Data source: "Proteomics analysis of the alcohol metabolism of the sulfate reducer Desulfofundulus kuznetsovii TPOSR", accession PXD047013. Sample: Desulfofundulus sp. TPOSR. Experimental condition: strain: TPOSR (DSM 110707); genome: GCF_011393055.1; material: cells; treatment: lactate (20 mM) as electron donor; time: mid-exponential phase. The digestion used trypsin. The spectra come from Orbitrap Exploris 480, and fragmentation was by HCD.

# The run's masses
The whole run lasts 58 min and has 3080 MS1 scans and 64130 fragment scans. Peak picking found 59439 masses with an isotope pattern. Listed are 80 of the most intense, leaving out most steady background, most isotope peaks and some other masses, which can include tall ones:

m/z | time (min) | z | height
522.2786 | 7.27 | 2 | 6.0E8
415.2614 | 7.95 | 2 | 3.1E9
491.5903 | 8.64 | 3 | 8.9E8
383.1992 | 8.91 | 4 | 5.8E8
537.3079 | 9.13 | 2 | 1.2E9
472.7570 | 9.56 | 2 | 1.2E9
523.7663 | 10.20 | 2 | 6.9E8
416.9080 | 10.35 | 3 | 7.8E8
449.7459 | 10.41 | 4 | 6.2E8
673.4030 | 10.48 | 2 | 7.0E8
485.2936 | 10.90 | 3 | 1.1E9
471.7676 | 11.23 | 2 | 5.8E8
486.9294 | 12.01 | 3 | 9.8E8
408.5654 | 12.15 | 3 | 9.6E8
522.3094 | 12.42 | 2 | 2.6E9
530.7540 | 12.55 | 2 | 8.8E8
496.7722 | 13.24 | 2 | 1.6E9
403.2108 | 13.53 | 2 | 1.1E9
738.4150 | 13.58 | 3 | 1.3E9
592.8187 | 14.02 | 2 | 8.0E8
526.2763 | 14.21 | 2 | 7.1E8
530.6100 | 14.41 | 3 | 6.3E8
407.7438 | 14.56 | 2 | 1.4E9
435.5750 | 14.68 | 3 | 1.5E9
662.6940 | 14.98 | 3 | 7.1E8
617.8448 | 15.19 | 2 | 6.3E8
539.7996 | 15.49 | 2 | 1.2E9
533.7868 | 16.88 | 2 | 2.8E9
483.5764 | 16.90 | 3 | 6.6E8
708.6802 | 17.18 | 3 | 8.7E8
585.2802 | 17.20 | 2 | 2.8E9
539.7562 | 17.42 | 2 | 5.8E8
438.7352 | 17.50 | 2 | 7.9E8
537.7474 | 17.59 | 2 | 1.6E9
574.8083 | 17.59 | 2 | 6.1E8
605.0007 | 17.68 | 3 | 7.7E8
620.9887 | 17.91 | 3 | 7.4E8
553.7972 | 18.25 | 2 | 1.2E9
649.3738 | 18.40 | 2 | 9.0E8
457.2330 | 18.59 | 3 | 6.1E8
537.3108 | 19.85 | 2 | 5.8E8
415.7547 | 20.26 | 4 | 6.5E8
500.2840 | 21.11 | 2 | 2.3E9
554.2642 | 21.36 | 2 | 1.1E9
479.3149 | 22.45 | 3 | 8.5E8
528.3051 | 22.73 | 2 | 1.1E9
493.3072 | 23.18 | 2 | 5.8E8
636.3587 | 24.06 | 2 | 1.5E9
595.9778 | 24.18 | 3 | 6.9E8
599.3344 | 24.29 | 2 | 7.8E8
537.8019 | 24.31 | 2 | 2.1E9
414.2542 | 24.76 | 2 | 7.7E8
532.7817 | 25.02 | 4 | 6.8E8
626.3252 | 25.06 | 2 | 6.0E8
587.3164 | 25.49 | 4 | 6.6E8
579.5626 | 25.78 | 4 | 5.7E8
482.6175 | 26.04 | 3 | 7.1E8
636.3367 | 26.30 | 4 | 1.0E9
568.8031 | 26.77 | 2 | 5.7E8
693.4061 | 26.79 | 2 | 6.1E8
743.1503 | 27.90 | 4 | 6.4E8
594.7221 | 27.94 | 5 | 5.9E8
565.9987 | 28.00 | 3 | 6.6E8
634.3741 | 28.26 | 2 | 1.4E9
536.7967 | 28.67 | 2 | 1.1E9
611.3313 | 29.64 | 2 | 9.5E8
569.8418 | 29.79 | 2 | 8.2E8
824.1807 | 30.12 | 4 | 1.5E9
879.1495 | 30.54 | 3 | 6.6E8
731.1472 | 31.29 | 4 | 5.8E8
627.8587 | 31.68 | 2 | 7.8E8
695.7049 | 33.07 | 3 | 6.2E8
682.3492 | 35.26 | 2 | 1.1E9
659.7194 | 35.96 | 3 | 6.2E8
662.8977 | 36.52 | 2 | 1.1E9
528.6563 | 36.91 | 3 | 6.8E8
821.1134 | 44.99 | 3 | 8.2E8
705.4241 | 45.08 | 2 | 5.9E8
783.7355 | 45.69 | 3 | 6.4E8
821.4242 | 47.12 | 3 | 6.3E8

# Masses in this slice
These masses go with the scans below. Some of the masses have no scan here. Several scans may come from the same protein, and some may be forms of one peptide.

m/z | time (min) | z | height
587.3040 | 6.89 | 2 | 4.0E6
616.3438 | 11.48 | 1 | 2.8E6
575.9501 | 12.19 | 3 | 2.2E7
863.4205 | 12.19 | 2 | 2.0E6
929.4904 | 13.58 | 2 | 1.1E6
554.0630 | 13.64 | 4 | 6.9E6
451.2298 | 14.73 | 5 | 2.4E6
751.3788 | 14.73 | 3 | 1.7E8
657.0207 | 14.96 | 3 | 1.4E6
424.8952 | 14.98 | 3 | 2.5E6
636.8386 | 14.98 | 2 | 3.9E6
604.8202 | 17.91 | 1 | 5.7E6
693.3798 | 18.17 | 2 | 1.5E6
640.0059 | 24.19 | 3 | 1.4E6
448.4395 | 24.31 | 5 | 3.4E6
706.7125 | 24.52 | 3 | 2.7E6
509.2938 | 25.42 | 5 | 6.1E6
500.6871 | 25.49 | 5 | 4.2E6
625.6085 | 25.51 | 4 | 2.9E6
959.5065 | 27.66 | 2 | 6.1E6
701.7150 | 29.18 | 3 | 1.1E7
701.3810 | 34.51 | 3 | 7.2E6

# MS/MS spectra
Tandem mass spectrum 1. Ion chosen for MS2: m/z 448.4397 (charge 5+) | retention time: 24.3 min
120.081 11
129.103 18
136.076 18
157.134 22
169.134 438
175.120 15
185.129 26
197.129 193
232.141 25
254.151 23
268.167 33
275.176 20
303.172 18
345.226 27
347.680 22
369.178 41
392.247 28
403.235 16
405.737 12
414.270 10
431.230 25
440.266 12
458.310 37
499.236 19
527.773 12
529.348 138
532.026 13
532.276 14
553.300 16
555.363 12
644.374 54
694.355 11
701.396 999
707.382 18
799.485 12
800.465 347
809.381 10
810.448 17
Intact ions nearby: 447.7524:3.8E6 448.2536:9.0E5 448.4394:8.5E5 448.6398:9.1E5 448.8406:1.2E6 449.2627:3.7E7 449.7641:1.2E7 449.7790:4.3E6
Suggested sequence: IASIKKQIEETTSDFDREK
Match probability: 60%
Alternative assignments: none close
Matched peaks: imm F 120.081, y1-H2O 129.103, a2 157.134, b2 185.129, b3-H2O 254.151, y5++ 347.680, y8++ 499.236, y5 694.355, y6 809.381

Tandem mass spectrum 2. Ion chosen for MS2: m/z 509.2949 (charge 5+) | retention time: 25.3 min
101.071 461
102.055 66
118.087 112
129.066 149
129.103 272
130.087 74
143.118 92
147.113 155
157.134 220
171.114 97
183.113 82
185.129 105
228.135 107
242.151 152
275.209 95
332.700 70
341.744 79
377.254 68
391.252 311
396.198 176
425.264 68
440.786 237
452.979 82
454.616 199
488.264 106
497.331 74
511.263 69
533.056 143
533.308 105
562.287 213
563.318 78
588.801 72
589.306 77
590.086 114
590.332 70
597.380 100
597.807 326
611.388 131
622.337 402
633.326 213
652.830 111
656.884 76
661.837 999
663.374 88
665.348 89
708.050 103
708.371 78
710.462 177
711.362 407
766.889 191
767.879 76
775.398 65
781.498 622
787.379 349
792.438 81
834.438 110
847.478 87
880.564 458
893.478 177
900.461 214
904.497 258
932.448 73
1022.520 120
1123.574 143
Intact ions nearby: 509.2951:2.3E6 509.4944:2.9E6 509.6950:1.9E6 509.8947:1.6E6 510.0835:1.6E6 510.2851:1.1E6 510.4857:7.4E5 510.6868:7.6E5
Suggested sequence: LAKLAGGVAVIQVGAATETEMKEKK
Match probability: 99%
Alternative assignments: none close
Matched peaks: imm Q 101.071, imm E 102.055, int(AG) 129.066, y1-H2O 129.103, y1-NH3 130.087, int(VA-CO) 143.118, y1 147.113, a2 157.134, int(VA) 171.114, b2 185.129, int(QV) 228.135, int(IQ) 242.151, y2 275.209, b9++ 391.252, b10++ 440.786, b11++ 497.331, y9++ 562.287, y10-H2O++ 588.801, y10-H2O++ 13C 589.306, y10++ 597.807, b7 611.388, y11++ 633.326, y12-H2O++ 652.830, y12++ 661.837, b8 710.462, y13++ 711.362, y14-NH3++ 766.889, y14++ 775.398, b9 781.498, y6 792.438, b10 880.564, y7 893.478, y8 1022.520, y9 1123.574

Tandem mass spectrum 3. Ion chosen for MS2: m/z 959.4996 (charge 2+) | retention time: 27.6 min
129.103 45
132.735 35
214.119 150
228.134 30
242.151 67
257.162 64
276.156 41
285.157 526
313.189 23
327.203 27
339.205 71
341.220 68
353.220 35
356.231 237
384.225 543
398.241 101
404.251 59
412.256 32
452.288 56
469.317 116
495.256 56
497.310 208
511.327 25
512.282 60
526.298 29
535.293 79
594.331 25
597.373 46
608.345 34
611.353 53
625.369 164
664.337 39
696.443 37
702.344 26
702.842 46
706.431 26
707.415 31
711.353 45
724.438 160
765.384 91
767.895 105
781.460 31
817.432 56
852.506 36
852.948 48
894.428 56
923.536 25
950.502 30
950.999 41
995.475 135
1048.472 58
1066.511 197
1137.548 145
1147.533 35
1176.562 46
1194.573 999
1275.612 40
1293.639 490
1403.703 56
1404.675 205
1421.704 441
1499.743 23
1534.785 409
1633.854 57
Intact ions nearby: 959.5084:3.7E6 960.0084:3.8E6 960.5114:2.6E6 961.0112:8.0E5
Suggested sequence: GGVAVIQVGAATETEMKEK
Match probability: 90%
Alternative assignments: none close
Matched peaks: y1-H2O 129.103, b3 214.119, int(QV) 228.134, int(IQ) 242.151, a4 257.162, y2 276.156, b4 285.157, int(GVAV) 327.203, int(VIQ) 341.220, a5 356.231, b5 384.225, int(IQVG) 398.241, y3 404.251, int(AVIQ) 412.256, a6 469.317, b6 497.310, y4 535.293, a7 597.373, b7-NH3 608.345, b7 625.369, y5 664.337, a8 696.443, y13-H2O++ 702.344, y13-NH3++ 702.842, b8-H2O 706.431, b8-NH3 707.415, y13++ 711.353, b8 724.438, y6 765.384, y14++ 767.895, b9 781.460, y15++ 817.432, y16++ 852.948, y7 894.428, b11 923.536, parent-H2O++ 950.502, parent-NH3++ 950.999, y8 995.475, y9 1066.511, y10 1137.548, y11-H2O 1176.562, y11 1194.573, y12 1293.639, y13-NH3 1404.675, y13 1421.704, y14 1534.785, y15 1633.854

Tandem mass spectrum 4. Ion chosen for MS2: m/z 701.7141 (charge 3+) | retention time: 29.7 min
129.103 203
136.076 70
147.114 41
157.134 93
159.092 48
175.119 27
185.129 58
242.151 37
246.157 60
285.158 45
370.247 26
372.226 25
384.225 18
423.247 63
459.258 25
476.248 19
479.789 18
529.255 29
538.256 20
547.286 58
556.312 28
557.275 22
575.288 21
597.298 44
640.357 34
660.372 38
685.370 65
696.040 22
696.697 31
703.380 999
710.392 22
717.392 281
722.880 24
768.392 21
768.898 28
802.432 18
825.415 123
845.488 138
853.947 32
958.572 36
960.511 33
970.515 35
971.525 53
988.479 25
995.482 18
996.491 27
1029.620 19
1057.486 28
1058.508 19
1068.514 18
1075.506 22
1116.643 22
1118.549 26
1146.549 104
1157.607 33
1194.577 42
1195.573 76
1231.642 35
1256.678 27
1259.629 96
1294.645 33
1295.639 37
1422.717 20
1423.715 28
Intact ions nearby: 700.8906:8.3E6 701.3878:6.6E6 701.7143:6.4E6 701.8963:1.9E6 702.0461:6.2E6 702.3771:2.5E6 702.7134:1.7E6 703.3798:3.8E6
Suggested sequence: LAGGVAVIQVGAATETEMKEK with an M+1 precursor
Match probability: 55%
Alternative assignments: none close
Matched peaks: y1-H2O 129.103, y1 147.114, a2 157.134, b2 185.129, b3 242.151, y8 995.482, y8 13C 996.491, y11 1194.577, y11 13C 1195.573

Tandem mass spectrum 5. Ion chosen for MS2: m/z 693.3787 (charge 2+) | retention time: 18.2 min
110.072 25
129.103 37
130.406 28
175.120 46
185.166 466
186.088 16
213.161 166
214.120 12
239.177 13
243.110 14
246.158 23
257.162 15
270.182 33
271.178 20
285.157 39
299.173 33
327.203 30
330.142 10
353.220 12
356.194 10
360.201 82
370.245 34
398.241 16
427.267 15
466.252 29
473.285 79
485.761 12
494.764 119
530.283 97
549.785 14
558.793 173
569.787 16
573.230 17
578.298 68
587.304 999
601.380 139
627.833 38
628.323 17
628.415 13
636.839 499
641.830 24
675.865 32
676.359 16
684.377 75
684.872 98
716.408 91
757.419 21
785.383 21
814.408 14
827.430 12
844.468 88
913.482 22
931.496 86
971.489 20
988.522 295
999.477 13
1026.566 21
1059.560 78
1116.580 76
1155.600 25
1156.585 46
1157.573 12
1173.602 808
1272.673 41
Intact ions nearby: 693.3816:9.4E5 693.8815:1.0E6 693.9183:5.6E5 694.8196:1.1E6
Suggested sequence: IVGGAGSQDKINAR
Match probability: 99%
Alternative assignments: none close
Matched peaks: y1 175.120, a2 185.166, int(NA) 186.088, b2 213.161, int(VGG) 214.120, int(GGAG) 243.110, y2 246.158, b3 270.182, int(VGGA) 285.157, int(INA) 299.173, b4 327.203, y3 360.201, a5 370.245, b5 398.241, int(KINA) 427.267, y8++ 466.252, y4 473.285, y9-H2O++ 485.761, y9++ 494.764, y10++ 530.283, y11-H2O++ 549.785, y11++ 558.793, y12-H2O++ 578.298, y12++ 587.304, y5 601.380, y13-H2O++ 627.833, y13-NH3++ 628.323, y13++ 636.839, parent-H2O++ 684.377, parent-NH3++ 684.872, y6 716.408, b9 785.383, y7 844.468, b10 913.482, y8 931.496, y9-NH3 971.489, y9 988.522, b11 1026.566, y10 1059.560, y11 1116.580, y12-H2O 1155.600, y12-NH3 1156.585, y12 1173.602, y13 1272.673

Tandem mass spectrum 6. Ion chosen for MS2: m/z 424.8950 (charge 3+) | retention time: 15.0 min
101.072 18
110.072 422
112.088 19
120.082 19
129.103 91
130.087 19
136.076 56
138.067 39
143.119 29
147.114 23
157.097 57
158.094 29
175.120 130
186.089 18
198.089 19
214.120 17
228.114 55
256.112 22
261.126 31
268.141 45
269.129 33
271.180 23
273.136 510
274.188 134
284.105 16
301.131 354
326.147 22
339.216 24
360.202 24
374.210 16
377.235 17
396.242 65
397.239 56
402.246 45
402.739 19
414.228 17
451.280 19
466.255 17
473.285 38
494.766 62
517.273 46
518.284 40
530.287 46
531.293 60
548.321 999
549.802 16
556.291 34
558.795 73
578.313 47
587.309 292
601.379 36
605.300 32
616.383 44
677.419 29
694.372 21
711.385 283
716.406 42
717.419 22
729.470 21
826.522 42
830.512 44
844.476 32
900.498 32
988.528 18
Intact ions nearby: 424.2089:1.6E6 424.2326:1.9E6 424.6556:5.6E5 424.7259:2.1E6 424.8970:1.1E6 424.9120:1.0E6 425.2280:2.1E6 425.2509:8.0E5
Relative to scan 5, the neutral mass is about 113.08 Da lighter. The peaks in common include that scan's y6, y7, y8++, y9, y9++, y10++, y11++ and y12++. Shifted by that mass: scan 5's b3 to 157.097 (b2 here), b4 to 214.120 (b3 here).
Suggested sequence: VGGAGSQDKINAR
Match probability: 99%
Alternative assignments: none close
Matched peaks: imm Q 101.072, imm R-NH3 112.088, a2 129.103, b2 157.097, y1-NH3 158.094, y1 175.120, int(GGA) 186.089, b3 214.120, y3 360.202, y7-NH3++ 414.228, y8++ 466.255, y4 473.285, y9++ 494.766, y10++ 530.287, y11++ 558.795, y12++ 587.309, y5 601.379, y6 716.406, y7 844.476, y9 988.528

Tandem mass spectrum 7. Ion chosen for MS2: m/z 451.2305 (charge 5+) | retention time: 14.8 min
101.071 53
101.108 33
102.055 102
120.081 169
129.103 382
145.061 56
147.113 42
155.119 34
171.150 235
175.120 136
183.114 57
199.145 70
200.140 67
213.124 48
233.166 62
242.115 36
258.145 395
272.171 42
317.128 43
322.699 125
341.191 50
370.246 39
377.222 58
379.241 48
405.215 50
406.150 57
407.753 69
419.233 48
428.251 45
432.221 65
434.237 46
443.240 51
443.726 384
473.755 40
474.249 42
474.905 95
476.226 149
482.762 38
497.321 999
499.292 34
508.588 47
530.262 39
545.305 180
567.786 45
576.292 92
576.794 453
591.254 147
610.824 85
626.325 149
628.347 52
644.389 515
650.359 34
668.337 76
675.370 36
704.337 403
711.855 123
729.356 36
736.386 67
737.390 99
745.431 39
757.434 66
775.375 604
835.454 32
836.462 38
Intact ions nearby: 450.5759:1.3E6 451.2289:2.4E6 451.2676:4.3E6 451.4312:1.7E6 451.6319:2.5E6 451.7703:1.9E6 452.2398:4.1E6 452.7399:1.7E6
Suggested sequence: KQIEETTSDFDREKLQER
Match probability: 90%
Alternative assignments: none close
Matched peaks: imm Q 101.071, a1 101.108, imm E 102.055, b2-H2O++ 120.081, y1 175.120, b3 370.246, y3 432.221, y11+++ 474.905, b4 499.292, y12+++ 508.588, y4 545.305, y9++ 610.824, y10++ 668.337, y11++ 711.855
Apparently also in the isolation window: SGLFPRPK, charge 2, m/z 451.27; its peaks: b2 145.061, y1 147.113, b3 258.145, b4 405.215, y4 497.321, y5 644.389

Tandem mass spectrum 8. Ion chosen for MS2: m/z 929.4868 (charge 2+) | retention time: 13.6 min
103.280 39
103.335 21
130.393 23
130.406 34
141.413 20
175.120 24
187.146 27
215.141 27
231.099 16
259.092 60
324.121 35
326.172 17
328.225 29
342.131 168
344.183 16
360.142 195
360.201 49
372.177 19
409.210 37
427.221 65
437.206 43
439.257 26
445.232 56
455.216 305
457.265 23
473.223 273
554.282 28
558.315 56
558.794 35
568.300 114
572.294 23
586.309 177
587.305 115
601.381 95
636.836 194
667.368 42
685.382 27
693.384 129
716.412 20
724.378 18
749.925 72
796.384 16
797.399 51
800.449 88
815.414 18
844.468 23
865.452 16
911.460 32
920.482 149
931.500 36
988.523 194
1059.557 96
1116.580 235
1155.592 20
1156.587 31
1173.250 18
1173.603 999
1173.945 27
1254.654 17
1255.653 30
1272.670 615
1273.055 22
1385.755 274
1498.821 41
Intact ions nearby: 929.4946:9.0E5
Compared with scan 5, this peptide measures about 472.22 Da heavier. The peaks in common include that scan's y9, y10, y11, y11++, y12, y12++, y13 and y13++. Moved by the same mass: that scan's b2 to 685.382 (b6 here).
Suggested sequence: EETIIVGGAGSQDKINAR
Match probability: 99%
Alternative assignments: none close
Matched peaks: y1 175.120, int(TI-CO) 187.146, int(TI) 215.141, a2 231.099, b2 259.092, int(ETI-H2O) 326.172, int(TII) 328.225, b3-H2O 342.131, int(ETI) 344.183, b3 360.142, y3 360.201, a4 445.232, b4-H2O 455.216, int(ETII) 457.265, b4 473.223, a5 558.315, y11++ 558.794, b5-H2O 568.300, b5 586.309, y12++ 587.305, y5 601.381, y13++ 636.836, b6-H2O 667.368, b6 685.382, y14++ 693.384, y6 716.412, y15++ 749.925, y16++ 800.449, y7 844.468, parent-H2O++ 920.482, y8 931.500, y9 988.523, y10 1059.557, y11 1116.580, y12-H2O 1155.592, y12 1173.603, y13-H2O 1254.654, y13-NH3 1255.653, y13 1272.670, y14 1385.755

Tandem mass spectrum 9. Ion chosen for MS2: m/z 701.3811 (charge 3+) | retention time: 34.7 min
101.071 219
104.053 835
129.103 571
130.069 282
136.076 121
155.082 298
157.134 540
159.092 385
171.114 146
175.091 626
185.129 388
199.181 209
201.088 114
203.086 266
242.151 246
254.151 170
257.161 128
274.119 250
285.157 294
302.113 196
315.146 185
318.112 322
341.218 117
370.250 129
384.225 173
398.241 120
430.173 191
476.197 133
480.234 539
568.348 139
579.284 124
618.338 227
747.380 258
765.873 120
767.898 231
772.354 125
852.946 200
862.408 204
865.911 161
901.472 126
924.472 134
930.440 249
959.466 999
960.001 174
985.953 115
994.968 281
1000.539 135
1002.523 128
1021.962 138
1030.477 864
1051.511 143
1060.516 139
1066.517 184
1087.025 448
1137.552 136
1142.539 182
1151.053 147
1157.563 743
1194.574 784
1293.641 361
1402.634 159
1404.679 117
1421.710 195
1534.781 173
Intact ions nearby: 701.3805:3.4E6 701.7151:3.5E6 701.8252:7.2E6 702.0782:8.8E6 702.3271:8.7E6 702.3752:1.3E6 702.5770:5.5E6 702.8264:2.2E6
Compared with scan 3, the neutral mass is about 184.14 Da heavier. Shared peaks include that scan's y9, y10, y11, y12, y13, y14, y14++ and y16++. Shifted by that mass: scan 3's b5 to 568.348 (b7 here).
Suggested sequence: LAGGVAVIQVGAATETEMKEK
Match probability: 90%
Alternative assignments: none close
Matched peaks: imm Q 101.071, imm M 104.053, y1-H2O 129.103, y2-NH3++ 130.069, a2 157.134, b2 185.129, b3 242.151, int(QVG) 285.157, int(VIQ) 341.218, b5 398.241, b7 568.348, y6-H2O 747.380, y14++ 767.898, y16++ 852.946, y9 1066.517, y10 1137.552, y11 1194.574, y12 1293.641, y13-NH3 1404.679, y13 1421.710, y14 1534.781

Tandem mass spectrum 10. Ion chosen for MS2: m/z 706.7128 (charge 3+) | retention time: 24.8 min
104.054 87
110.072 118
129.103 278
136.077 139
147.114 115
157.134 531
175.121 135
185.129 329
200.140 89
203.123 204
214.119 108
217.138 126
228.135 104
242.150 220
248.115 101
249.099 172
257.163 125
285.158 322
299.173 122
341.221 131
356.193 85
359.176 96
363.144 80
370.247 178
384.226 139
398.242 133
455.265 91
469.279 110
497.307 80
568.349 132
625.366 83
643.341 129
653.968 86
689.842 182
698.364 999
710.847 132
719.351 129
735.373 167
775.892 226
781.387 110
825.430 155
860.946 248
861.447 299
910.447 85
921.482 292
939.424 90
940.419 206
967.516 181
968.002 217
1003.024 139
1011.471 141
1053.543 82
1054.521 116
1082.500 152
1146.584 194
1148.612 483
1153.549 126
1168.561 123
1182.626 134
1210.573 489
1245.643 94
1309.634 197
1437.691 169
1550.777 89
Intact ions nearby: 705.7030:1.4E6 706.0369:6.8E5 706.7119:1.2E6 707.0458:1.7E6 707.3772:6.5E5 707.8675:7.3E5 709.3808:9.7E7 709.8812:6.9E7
Relative to scan 9, the neutral mass is about 16.00 Da heavier. Recurring here: scan 9's b2, b3, b5 and b7. Shifted by that mass: that scan's y9 to 1082.500, y10 to 1153.549, y11 to 1210.573, y12 to 1309.634, y13 to 1437.691.
Suggested sequence: LAGGVAVIQVGAATETEM(ox)KEK
Match probability: 99%
Alternative assignments: none close
Matched peaks: imm M 104.054, y1-H2O 129.103, y1 147.114, a2 157.134, b2 185.129, int(GGV) 214.119, int(GVA) 228.135, b3 242.150, int(QVG) 285.158, b4 299.173, int(VIQ) 341.221, int(QVGA) 356.193, a5 370.247, b5 398.242, b6 469.279, b7 568.349, y13-NH3++ 710.847, y13++ 719.351, y14++ 775.892, y6 781.387, y15++ 825.430, y16++ 860.946, y16++ 13C 861.447, y19++ 967.516, y20++ 1003.024, y8 1011.471, y9 1082.500, y10 1153.549, y11 1210.573, y12-CH4SO 1245.643, y12 1309.634, y13 1437.691, y14 1550.777

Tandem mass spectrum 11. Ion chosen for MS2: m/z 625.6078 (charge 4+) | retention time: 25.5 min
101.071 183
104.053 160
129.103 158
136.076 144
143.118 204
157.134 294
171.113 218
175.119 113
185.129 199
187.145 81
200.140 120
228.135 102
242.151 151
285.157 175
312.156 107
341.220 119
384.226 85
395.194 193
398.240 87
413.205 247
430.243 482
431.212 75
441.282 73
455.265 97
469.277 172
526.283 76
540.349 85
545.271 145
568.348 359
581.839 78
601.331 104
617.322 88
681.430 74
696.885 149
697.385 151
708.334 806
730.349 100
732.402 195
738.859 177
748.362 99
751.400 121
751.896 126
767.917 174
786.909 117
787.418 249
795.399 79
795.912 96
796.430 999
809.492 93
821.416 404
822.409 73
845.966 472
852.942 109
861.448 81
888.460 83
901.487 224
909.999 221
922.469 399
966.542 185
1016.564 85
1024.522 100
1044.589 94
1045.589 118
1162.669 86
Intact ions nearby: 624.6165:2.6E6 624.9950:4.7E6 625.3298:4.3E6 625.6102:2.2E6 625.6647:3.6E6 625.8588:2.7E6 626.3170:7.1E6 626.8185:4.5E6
Compared with scan 9, this peptide measures about 397.28 Da heavier. The peaks in common include scan 9's b2, b3, b5 and b7. Shifted by that mass, divided by the ion's charge: scan 9's y14++ to 966.542 (y17++ here).
Suggested sequence: LAGGVAVIQVGAATETEMKEKKLR
Match probability: 99%
Alternative assignments: none close
Matched peaks: imm Q 101.071, imm M 104.053, int(VA-CO) 143.118, a2 157.134, int(VA) 171.113, y1 175.119, b2 185.129, y3-NH3++ 200.140, int(QV) 228.135, b3 242.151, int(QVG) 285.157, int(VIQ) 341.220, b5 398.240, a6 441.282, b6 469.277, a7 540.349, b7 568.348, y9++ 581.839, b8 681.430, y11++ 696.885, y11++ 13C 697.385, y12++ 732.402, y13++ 767.917, y14-H2O++ 787.418, y14++ 796.430, b9 809.492, y15++ 845.966, y16-NH3++ 901.487, y16++ 909.999, y17++ 966.542, y8-NH3 1044.589, y8-NH3 13C 1045.589, y9 1162.669
Apparently also in the isolation window: ESLTIYDPASR, charge 2, m/z 626.32; its peaks: y4 430.243, y5 545.271, y6 708.334, y7 821.416, y8 922.469

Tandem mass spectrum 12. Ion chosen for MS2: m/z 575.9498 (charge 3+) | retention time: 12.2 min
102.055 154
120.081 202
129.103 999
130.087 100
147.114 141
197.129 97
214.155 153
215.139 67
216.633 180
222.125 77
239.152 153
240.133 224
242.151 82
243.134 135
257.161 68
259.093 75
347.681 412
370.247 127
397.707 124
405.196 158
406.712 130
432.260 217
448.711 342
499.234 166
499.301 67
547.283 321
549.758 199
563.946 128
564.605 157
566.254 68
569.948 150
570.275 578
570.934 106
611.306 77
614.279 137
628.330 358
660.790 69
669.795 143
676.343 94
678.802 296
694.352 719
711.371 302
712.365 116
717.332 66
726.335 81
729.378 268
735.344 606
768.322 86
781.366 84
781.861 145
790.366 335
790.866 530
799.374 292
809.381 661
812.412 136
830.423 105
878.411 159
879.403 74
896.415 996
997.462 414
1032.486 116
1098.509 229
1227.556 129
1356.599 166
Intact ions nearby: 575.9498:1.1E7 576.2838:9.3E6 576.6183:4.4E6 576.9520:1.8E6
Against scan 7, this peptide measures about 526.29 Da lighter. Recurring here: scan 7's b3. Moved by the same mass, divided by the ion's charge: scan 7's y9++ to 347.681 (y5++ here), y10++ to 405.196 (y6++ here), y11++ to 448.711 (y7++ here).
Suggested sequence: KQIEETTSDFDREK
Match probability: 99%
Alternative assignments: none close
Matched peaks: imm E 102.055, b2-H2O++ 120.081, y1-H2O 129.103, y1-NH3 130.087, y1 147.114, int(QI-CO) 214.155, int(IE-CO) 215.139, y3++ 216.633, b2-H2O 239.152, b2-NH3 240.133, int(QI) 242.151, int(IE) 243.134, b2 257.161, int(EE) 259.093, y5++ 347.681, b3 370.247, y6++ 405.196, b7-H2O++ 406.712, y3 432.260, y7++ 448.711, y8++ 499.234, y4 547.283, y9++ 549.758, parent-H2O+++ 569.948, parent-NH3+++ 570.275, b5-NH3 611.306, y10++ 614.279, b5 628.330, y11-H2O++ 669.795, y5-H2O 676.343, y11++ 678.802, y5 694.352, b6-H2O 711.371, b12-NH3++ 717.332, y12-H2O++ 726.335, b6 729.378, y12++ 735.344, b13-H2O++ 781.366, b13-NH3++ 781.861, b13++ 790.366, y13-NH3++ 790.866, y13++ 799.374, y6 809.381, b7-H2O 812.412, b7 830.423, y7-H2O 878.411, y7 896.415, y8 997.462, b9 1032.486, y9 1098.509, y10 1227.556, y11 1356.599

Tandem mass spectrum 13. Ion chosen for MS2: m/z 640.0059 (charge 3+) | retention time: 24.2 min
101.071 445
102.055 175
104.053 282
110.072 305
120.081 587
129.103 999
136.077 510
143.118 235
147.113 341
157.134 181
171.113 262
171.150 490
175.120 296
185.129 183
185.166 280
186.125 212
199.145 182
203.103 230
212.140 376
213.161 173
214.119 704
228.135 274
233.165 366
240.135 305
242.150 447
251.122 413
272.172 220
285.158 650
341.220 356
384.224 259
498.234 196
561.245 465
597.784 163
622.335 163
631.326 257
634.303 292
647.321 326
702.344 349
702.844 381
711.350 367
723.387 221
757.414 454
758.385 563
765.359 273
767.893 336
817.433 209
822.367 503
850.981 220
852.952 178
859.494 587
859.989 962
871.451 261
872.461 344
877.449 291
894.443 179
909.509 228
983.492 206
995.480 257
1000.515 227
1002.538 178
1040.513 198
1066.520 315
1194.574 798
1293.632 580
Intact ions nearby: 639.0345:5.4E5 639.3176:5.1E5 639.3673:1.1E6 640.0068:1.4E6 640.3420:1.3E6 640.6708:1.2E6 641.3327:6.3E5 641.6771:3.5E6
The same neutral mass as scan 3, at another charge, but 3 min earlier. Recurring here: scan 3's y8, y9, y11, y12, y13++, y14++, y15++ and y16++.
Suggested sequence: GGVAVIQVGAATETEMKEK
Match probability: 99%
Alternative assignments: none close
Matched peaks: imm Q 101.071, imm E 102.055, imm M 104.053, y1-H2O 129.103, y1 147.113, a3 186.125, b3 214.119, int(GVA) 228.135, b4 285.158, int(VIQ) 341.220, b5 384.224, y8++ 498.234, y11++ 597.784, y12++ 647.321, y13-H2O++ 702.344, y13-NH3++ 702.844, y13++ 711.350, y14++ 767.893, y15++ 817.433, y16++ 852.952, b18-H2O++ 877.449, y8 995.480, y9 1066.520, y11 1194.574, y12 1293.632

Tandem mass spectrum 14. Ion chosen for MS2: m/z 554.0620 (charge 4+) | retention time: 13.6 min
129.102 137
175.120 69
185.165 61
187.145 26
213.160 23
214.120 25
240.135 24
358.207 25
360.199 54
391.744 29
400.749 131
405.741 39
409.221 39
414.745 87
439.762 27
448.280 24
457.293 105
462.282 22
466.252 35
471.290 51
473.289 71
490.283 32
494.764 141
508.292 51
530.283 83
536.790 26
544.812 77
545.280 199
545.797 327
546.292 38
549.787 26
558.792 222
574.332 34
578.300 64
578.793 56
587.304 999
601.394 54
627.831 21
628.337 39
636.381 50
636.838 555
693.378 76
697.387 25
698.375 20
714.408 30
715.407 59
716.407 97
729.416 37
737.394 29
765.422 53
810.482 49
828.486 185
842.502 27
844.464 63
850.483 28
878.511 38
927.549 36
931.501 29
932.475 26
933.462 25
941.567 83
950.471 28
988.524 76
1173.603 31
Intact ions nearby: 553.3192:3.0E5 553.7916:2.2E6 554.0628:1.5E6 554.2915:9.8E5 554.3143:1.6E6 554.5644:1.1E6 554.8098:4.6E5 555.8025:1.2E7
Compared with scan 8, this peptide measures about 355.26 Da heavier. The peaks in common include scan 8's y7, y8, y9, y11++, y12, y12++, y13++ and y14++. Shifted by that mass: that scan's b3 to 715.407 (b6 here), b4 to 828.486 (b7 here), b5 to 941.567 (b8 here).
Suggested sequence: VKKEETIIVGGAGSQDKINAR
Match probability: 99%
Alternative assignments: none close
Matched peaks: y1 175.120, int(IV-CO) 185.165, int(IV) 213.160, int(VGG) 214.120, b6++ 358.207, y3 360.199, b7-H2O++ 405.741, b7++ 414.745, b8-H2O++ 462.282, y8++ 466.252, b8++ 471.290, y4 473.289, y9++ 494.764, y10++ 530.283, y11-H2O++ 549.787, y11++ 558.792, y12-H2O++ 578.300, y12-NH3++ 578.793, y12++ 587.304, y13-H2O++ 627.831, y13++ 636.838, y14++ 693.378, b6-H2O 697.387, b6-NH3 698.375, b6 715.407, y6 716.407, b7-H2O 810.482, b7 828.486, y7 844.464, y8 931.501, b8 941.567, y9 988.524, y12 1173.603

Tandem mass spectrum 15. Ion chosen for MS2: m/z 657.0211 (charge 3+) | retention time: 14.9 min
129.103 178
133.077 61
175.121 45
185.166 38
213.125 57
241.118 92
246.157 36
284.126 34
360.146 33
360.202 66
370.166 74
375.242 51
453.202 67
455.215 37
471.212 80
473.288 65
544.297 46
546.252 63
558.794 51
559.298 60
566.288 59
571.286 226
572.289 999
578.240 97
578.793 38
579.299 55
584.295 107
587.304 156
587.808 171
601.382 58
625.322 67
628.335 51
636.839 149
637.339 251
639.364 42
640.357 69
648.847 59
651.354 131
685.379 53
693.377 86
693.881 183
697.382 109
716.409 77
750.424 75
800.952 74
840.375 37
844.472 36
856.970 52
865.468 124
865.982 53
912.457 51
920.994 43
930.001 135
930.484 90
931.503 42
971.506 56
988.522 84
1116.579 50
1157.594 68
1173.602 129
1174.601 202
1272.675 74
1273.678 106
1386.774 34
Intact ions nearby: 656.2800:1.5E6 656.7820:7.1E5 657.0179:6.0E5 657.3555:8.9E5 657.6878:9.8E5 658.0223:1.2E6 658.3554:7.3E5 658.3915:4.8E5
Suggested sequence: unknown

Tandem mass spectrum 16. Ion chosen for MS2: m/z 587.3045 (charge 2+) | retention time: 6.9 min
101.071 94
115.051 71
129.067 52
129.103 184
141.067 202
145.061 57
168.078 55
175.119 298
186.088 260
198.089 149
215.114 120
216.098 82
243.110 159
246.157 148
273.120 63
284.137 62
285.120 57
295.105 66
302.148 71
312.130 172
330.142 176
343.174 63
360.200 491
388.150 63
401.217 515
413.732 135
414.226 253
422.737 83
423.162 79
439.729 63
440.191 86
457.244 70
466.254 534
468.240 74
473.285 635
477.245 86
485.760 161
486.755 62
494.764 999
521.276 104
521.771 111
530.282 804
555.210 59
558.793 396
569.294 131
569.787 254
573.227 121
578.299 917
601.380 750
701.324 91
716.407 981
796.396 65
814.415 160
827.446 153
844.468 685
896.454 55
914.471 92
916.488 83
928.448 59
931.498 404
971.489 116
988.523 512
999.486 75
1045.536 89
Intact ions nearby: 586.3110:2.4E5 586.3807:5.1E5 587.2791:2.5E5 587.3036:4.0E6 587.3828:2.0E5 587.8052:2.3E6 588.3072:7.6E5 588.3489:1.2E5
Compared with scan 6, this peptide measures about 99.07 Da lighter. Recurring here: scan 6's y5, y6, y7, y8++, y9, y9++, y10++ and y11++. Shifted by that mass: scan 6's b3 to 115.051 (b2 here).
Suggested sequence: GGAGSQDKINAR
Match probability: 99%
Alternative assignments: none close
Matched peaks: imm Q 101.071, b2 115.051, int(GA) 129.067, int(GS) 145.061, b3-H2O 168.078, y1 175.119, b3 186.088, int(SQ-H2O) 198.089, a4 215.114, int(SQ) 216.098, b4 243.110, y2 246.157, int(GSQ) 273.120, a5 302.148, b5-H2O 312.130, b5 330.142, y3-NH3 343.174, y3 360.200, int(GSQD) 388.150, y7-H2O++ 413.732, y7-NH3++ 414.226, y7++ 422.737, b6-H2O 440.191, y8-H2O++ 457.244, y8++ 466.254, y4 473.285, y9-H2O++ 485.760, y9++ 494.764, y10-H2O++ 521.276, y10-NH3++ 521.771, y10++ 530.282, y11++ 558.793, b7 573.227, parent-H2O++ 578.299, y5 601.380, b8 701.324, y6 716.407, b9-H2O 796.396, b9 814.415, y7-NH3 827.446, y7 844.468, y8-NH3 914.471, b10 928.448, y8 931.498, y9-NH3 971.489, y9 988.523, b11 999.486

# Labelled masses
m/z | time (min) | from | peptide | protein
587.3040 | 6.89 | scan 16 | GGAGSQDKINAR | groEL
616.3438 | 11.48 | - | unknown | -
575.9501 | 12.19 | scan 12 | KQIEETTSDFDREK | groEL
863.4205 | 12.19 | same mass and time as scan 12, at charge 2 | KQIEETTSDFDREK | groEL
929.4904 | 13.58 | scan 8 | EETIIVGGAGSQDKINAR | groEL
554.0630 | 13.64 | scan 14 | VKKEETIIVGGAGSQDKINAR | groEL
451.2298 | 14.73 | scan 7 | KQIEETTSDFDREKLQER | groEL
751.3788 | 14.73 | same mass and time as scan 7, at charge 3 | KQIEETTSDFDREKLQER | groEL
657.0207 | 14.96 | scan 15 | unknown | -
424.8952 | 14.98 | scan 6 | VGGAGSQDKINAR | groEL
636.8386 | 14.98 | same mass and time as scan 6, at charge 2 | VGGAGSQDKINAR | groEL
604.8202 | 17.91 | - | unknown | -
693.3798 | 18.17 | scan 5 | IVGGAGSQDKINAR | groEL
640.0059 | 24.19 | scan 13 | GGVAVIQVGAATETEMKEK | groEL
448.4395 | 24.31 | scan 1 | IASIKKQIEETTSDFDREK (uncertain) | groEL, if the peptide is right
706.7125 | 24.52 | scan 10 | LAGGVAVIQVGAATETEM(ox)KEK | groEL
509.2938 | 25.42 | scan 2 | LAKLAGGVAVIQVGAATETEMKEKK | groEL
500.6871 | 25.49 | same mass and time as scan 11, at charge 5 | LAGGVAVIQVGAATETEMKEKKLR | groEL
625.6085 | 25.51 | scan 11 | LAGGVAVIQVGAATETEMKEKKLR | groEL
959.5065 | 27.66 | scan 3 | GGVAVIQVGAATETEMKEK | groEL
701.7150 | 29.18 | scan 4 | LAGGVAVIQVGAATETEMKEK with an M+1 precursor (uncertain) | groEL, if the peptide is right
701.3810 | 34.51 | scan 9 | LAGGVAVIQVGAATETEMKEK | groEL

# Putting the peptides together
- Scans 2, 3, 5, 6, 7, 8, 9, 10, 11, 12, 13, 14 and 16: 11 peptides of Chaperonin GroEL (groEL, A0A1M6E6S5, Desulfofundulus thermosubterraneus). These scans cover residues 324-344 and 350-394 of its 539 residues. Scans 1 and 4 may belong here too.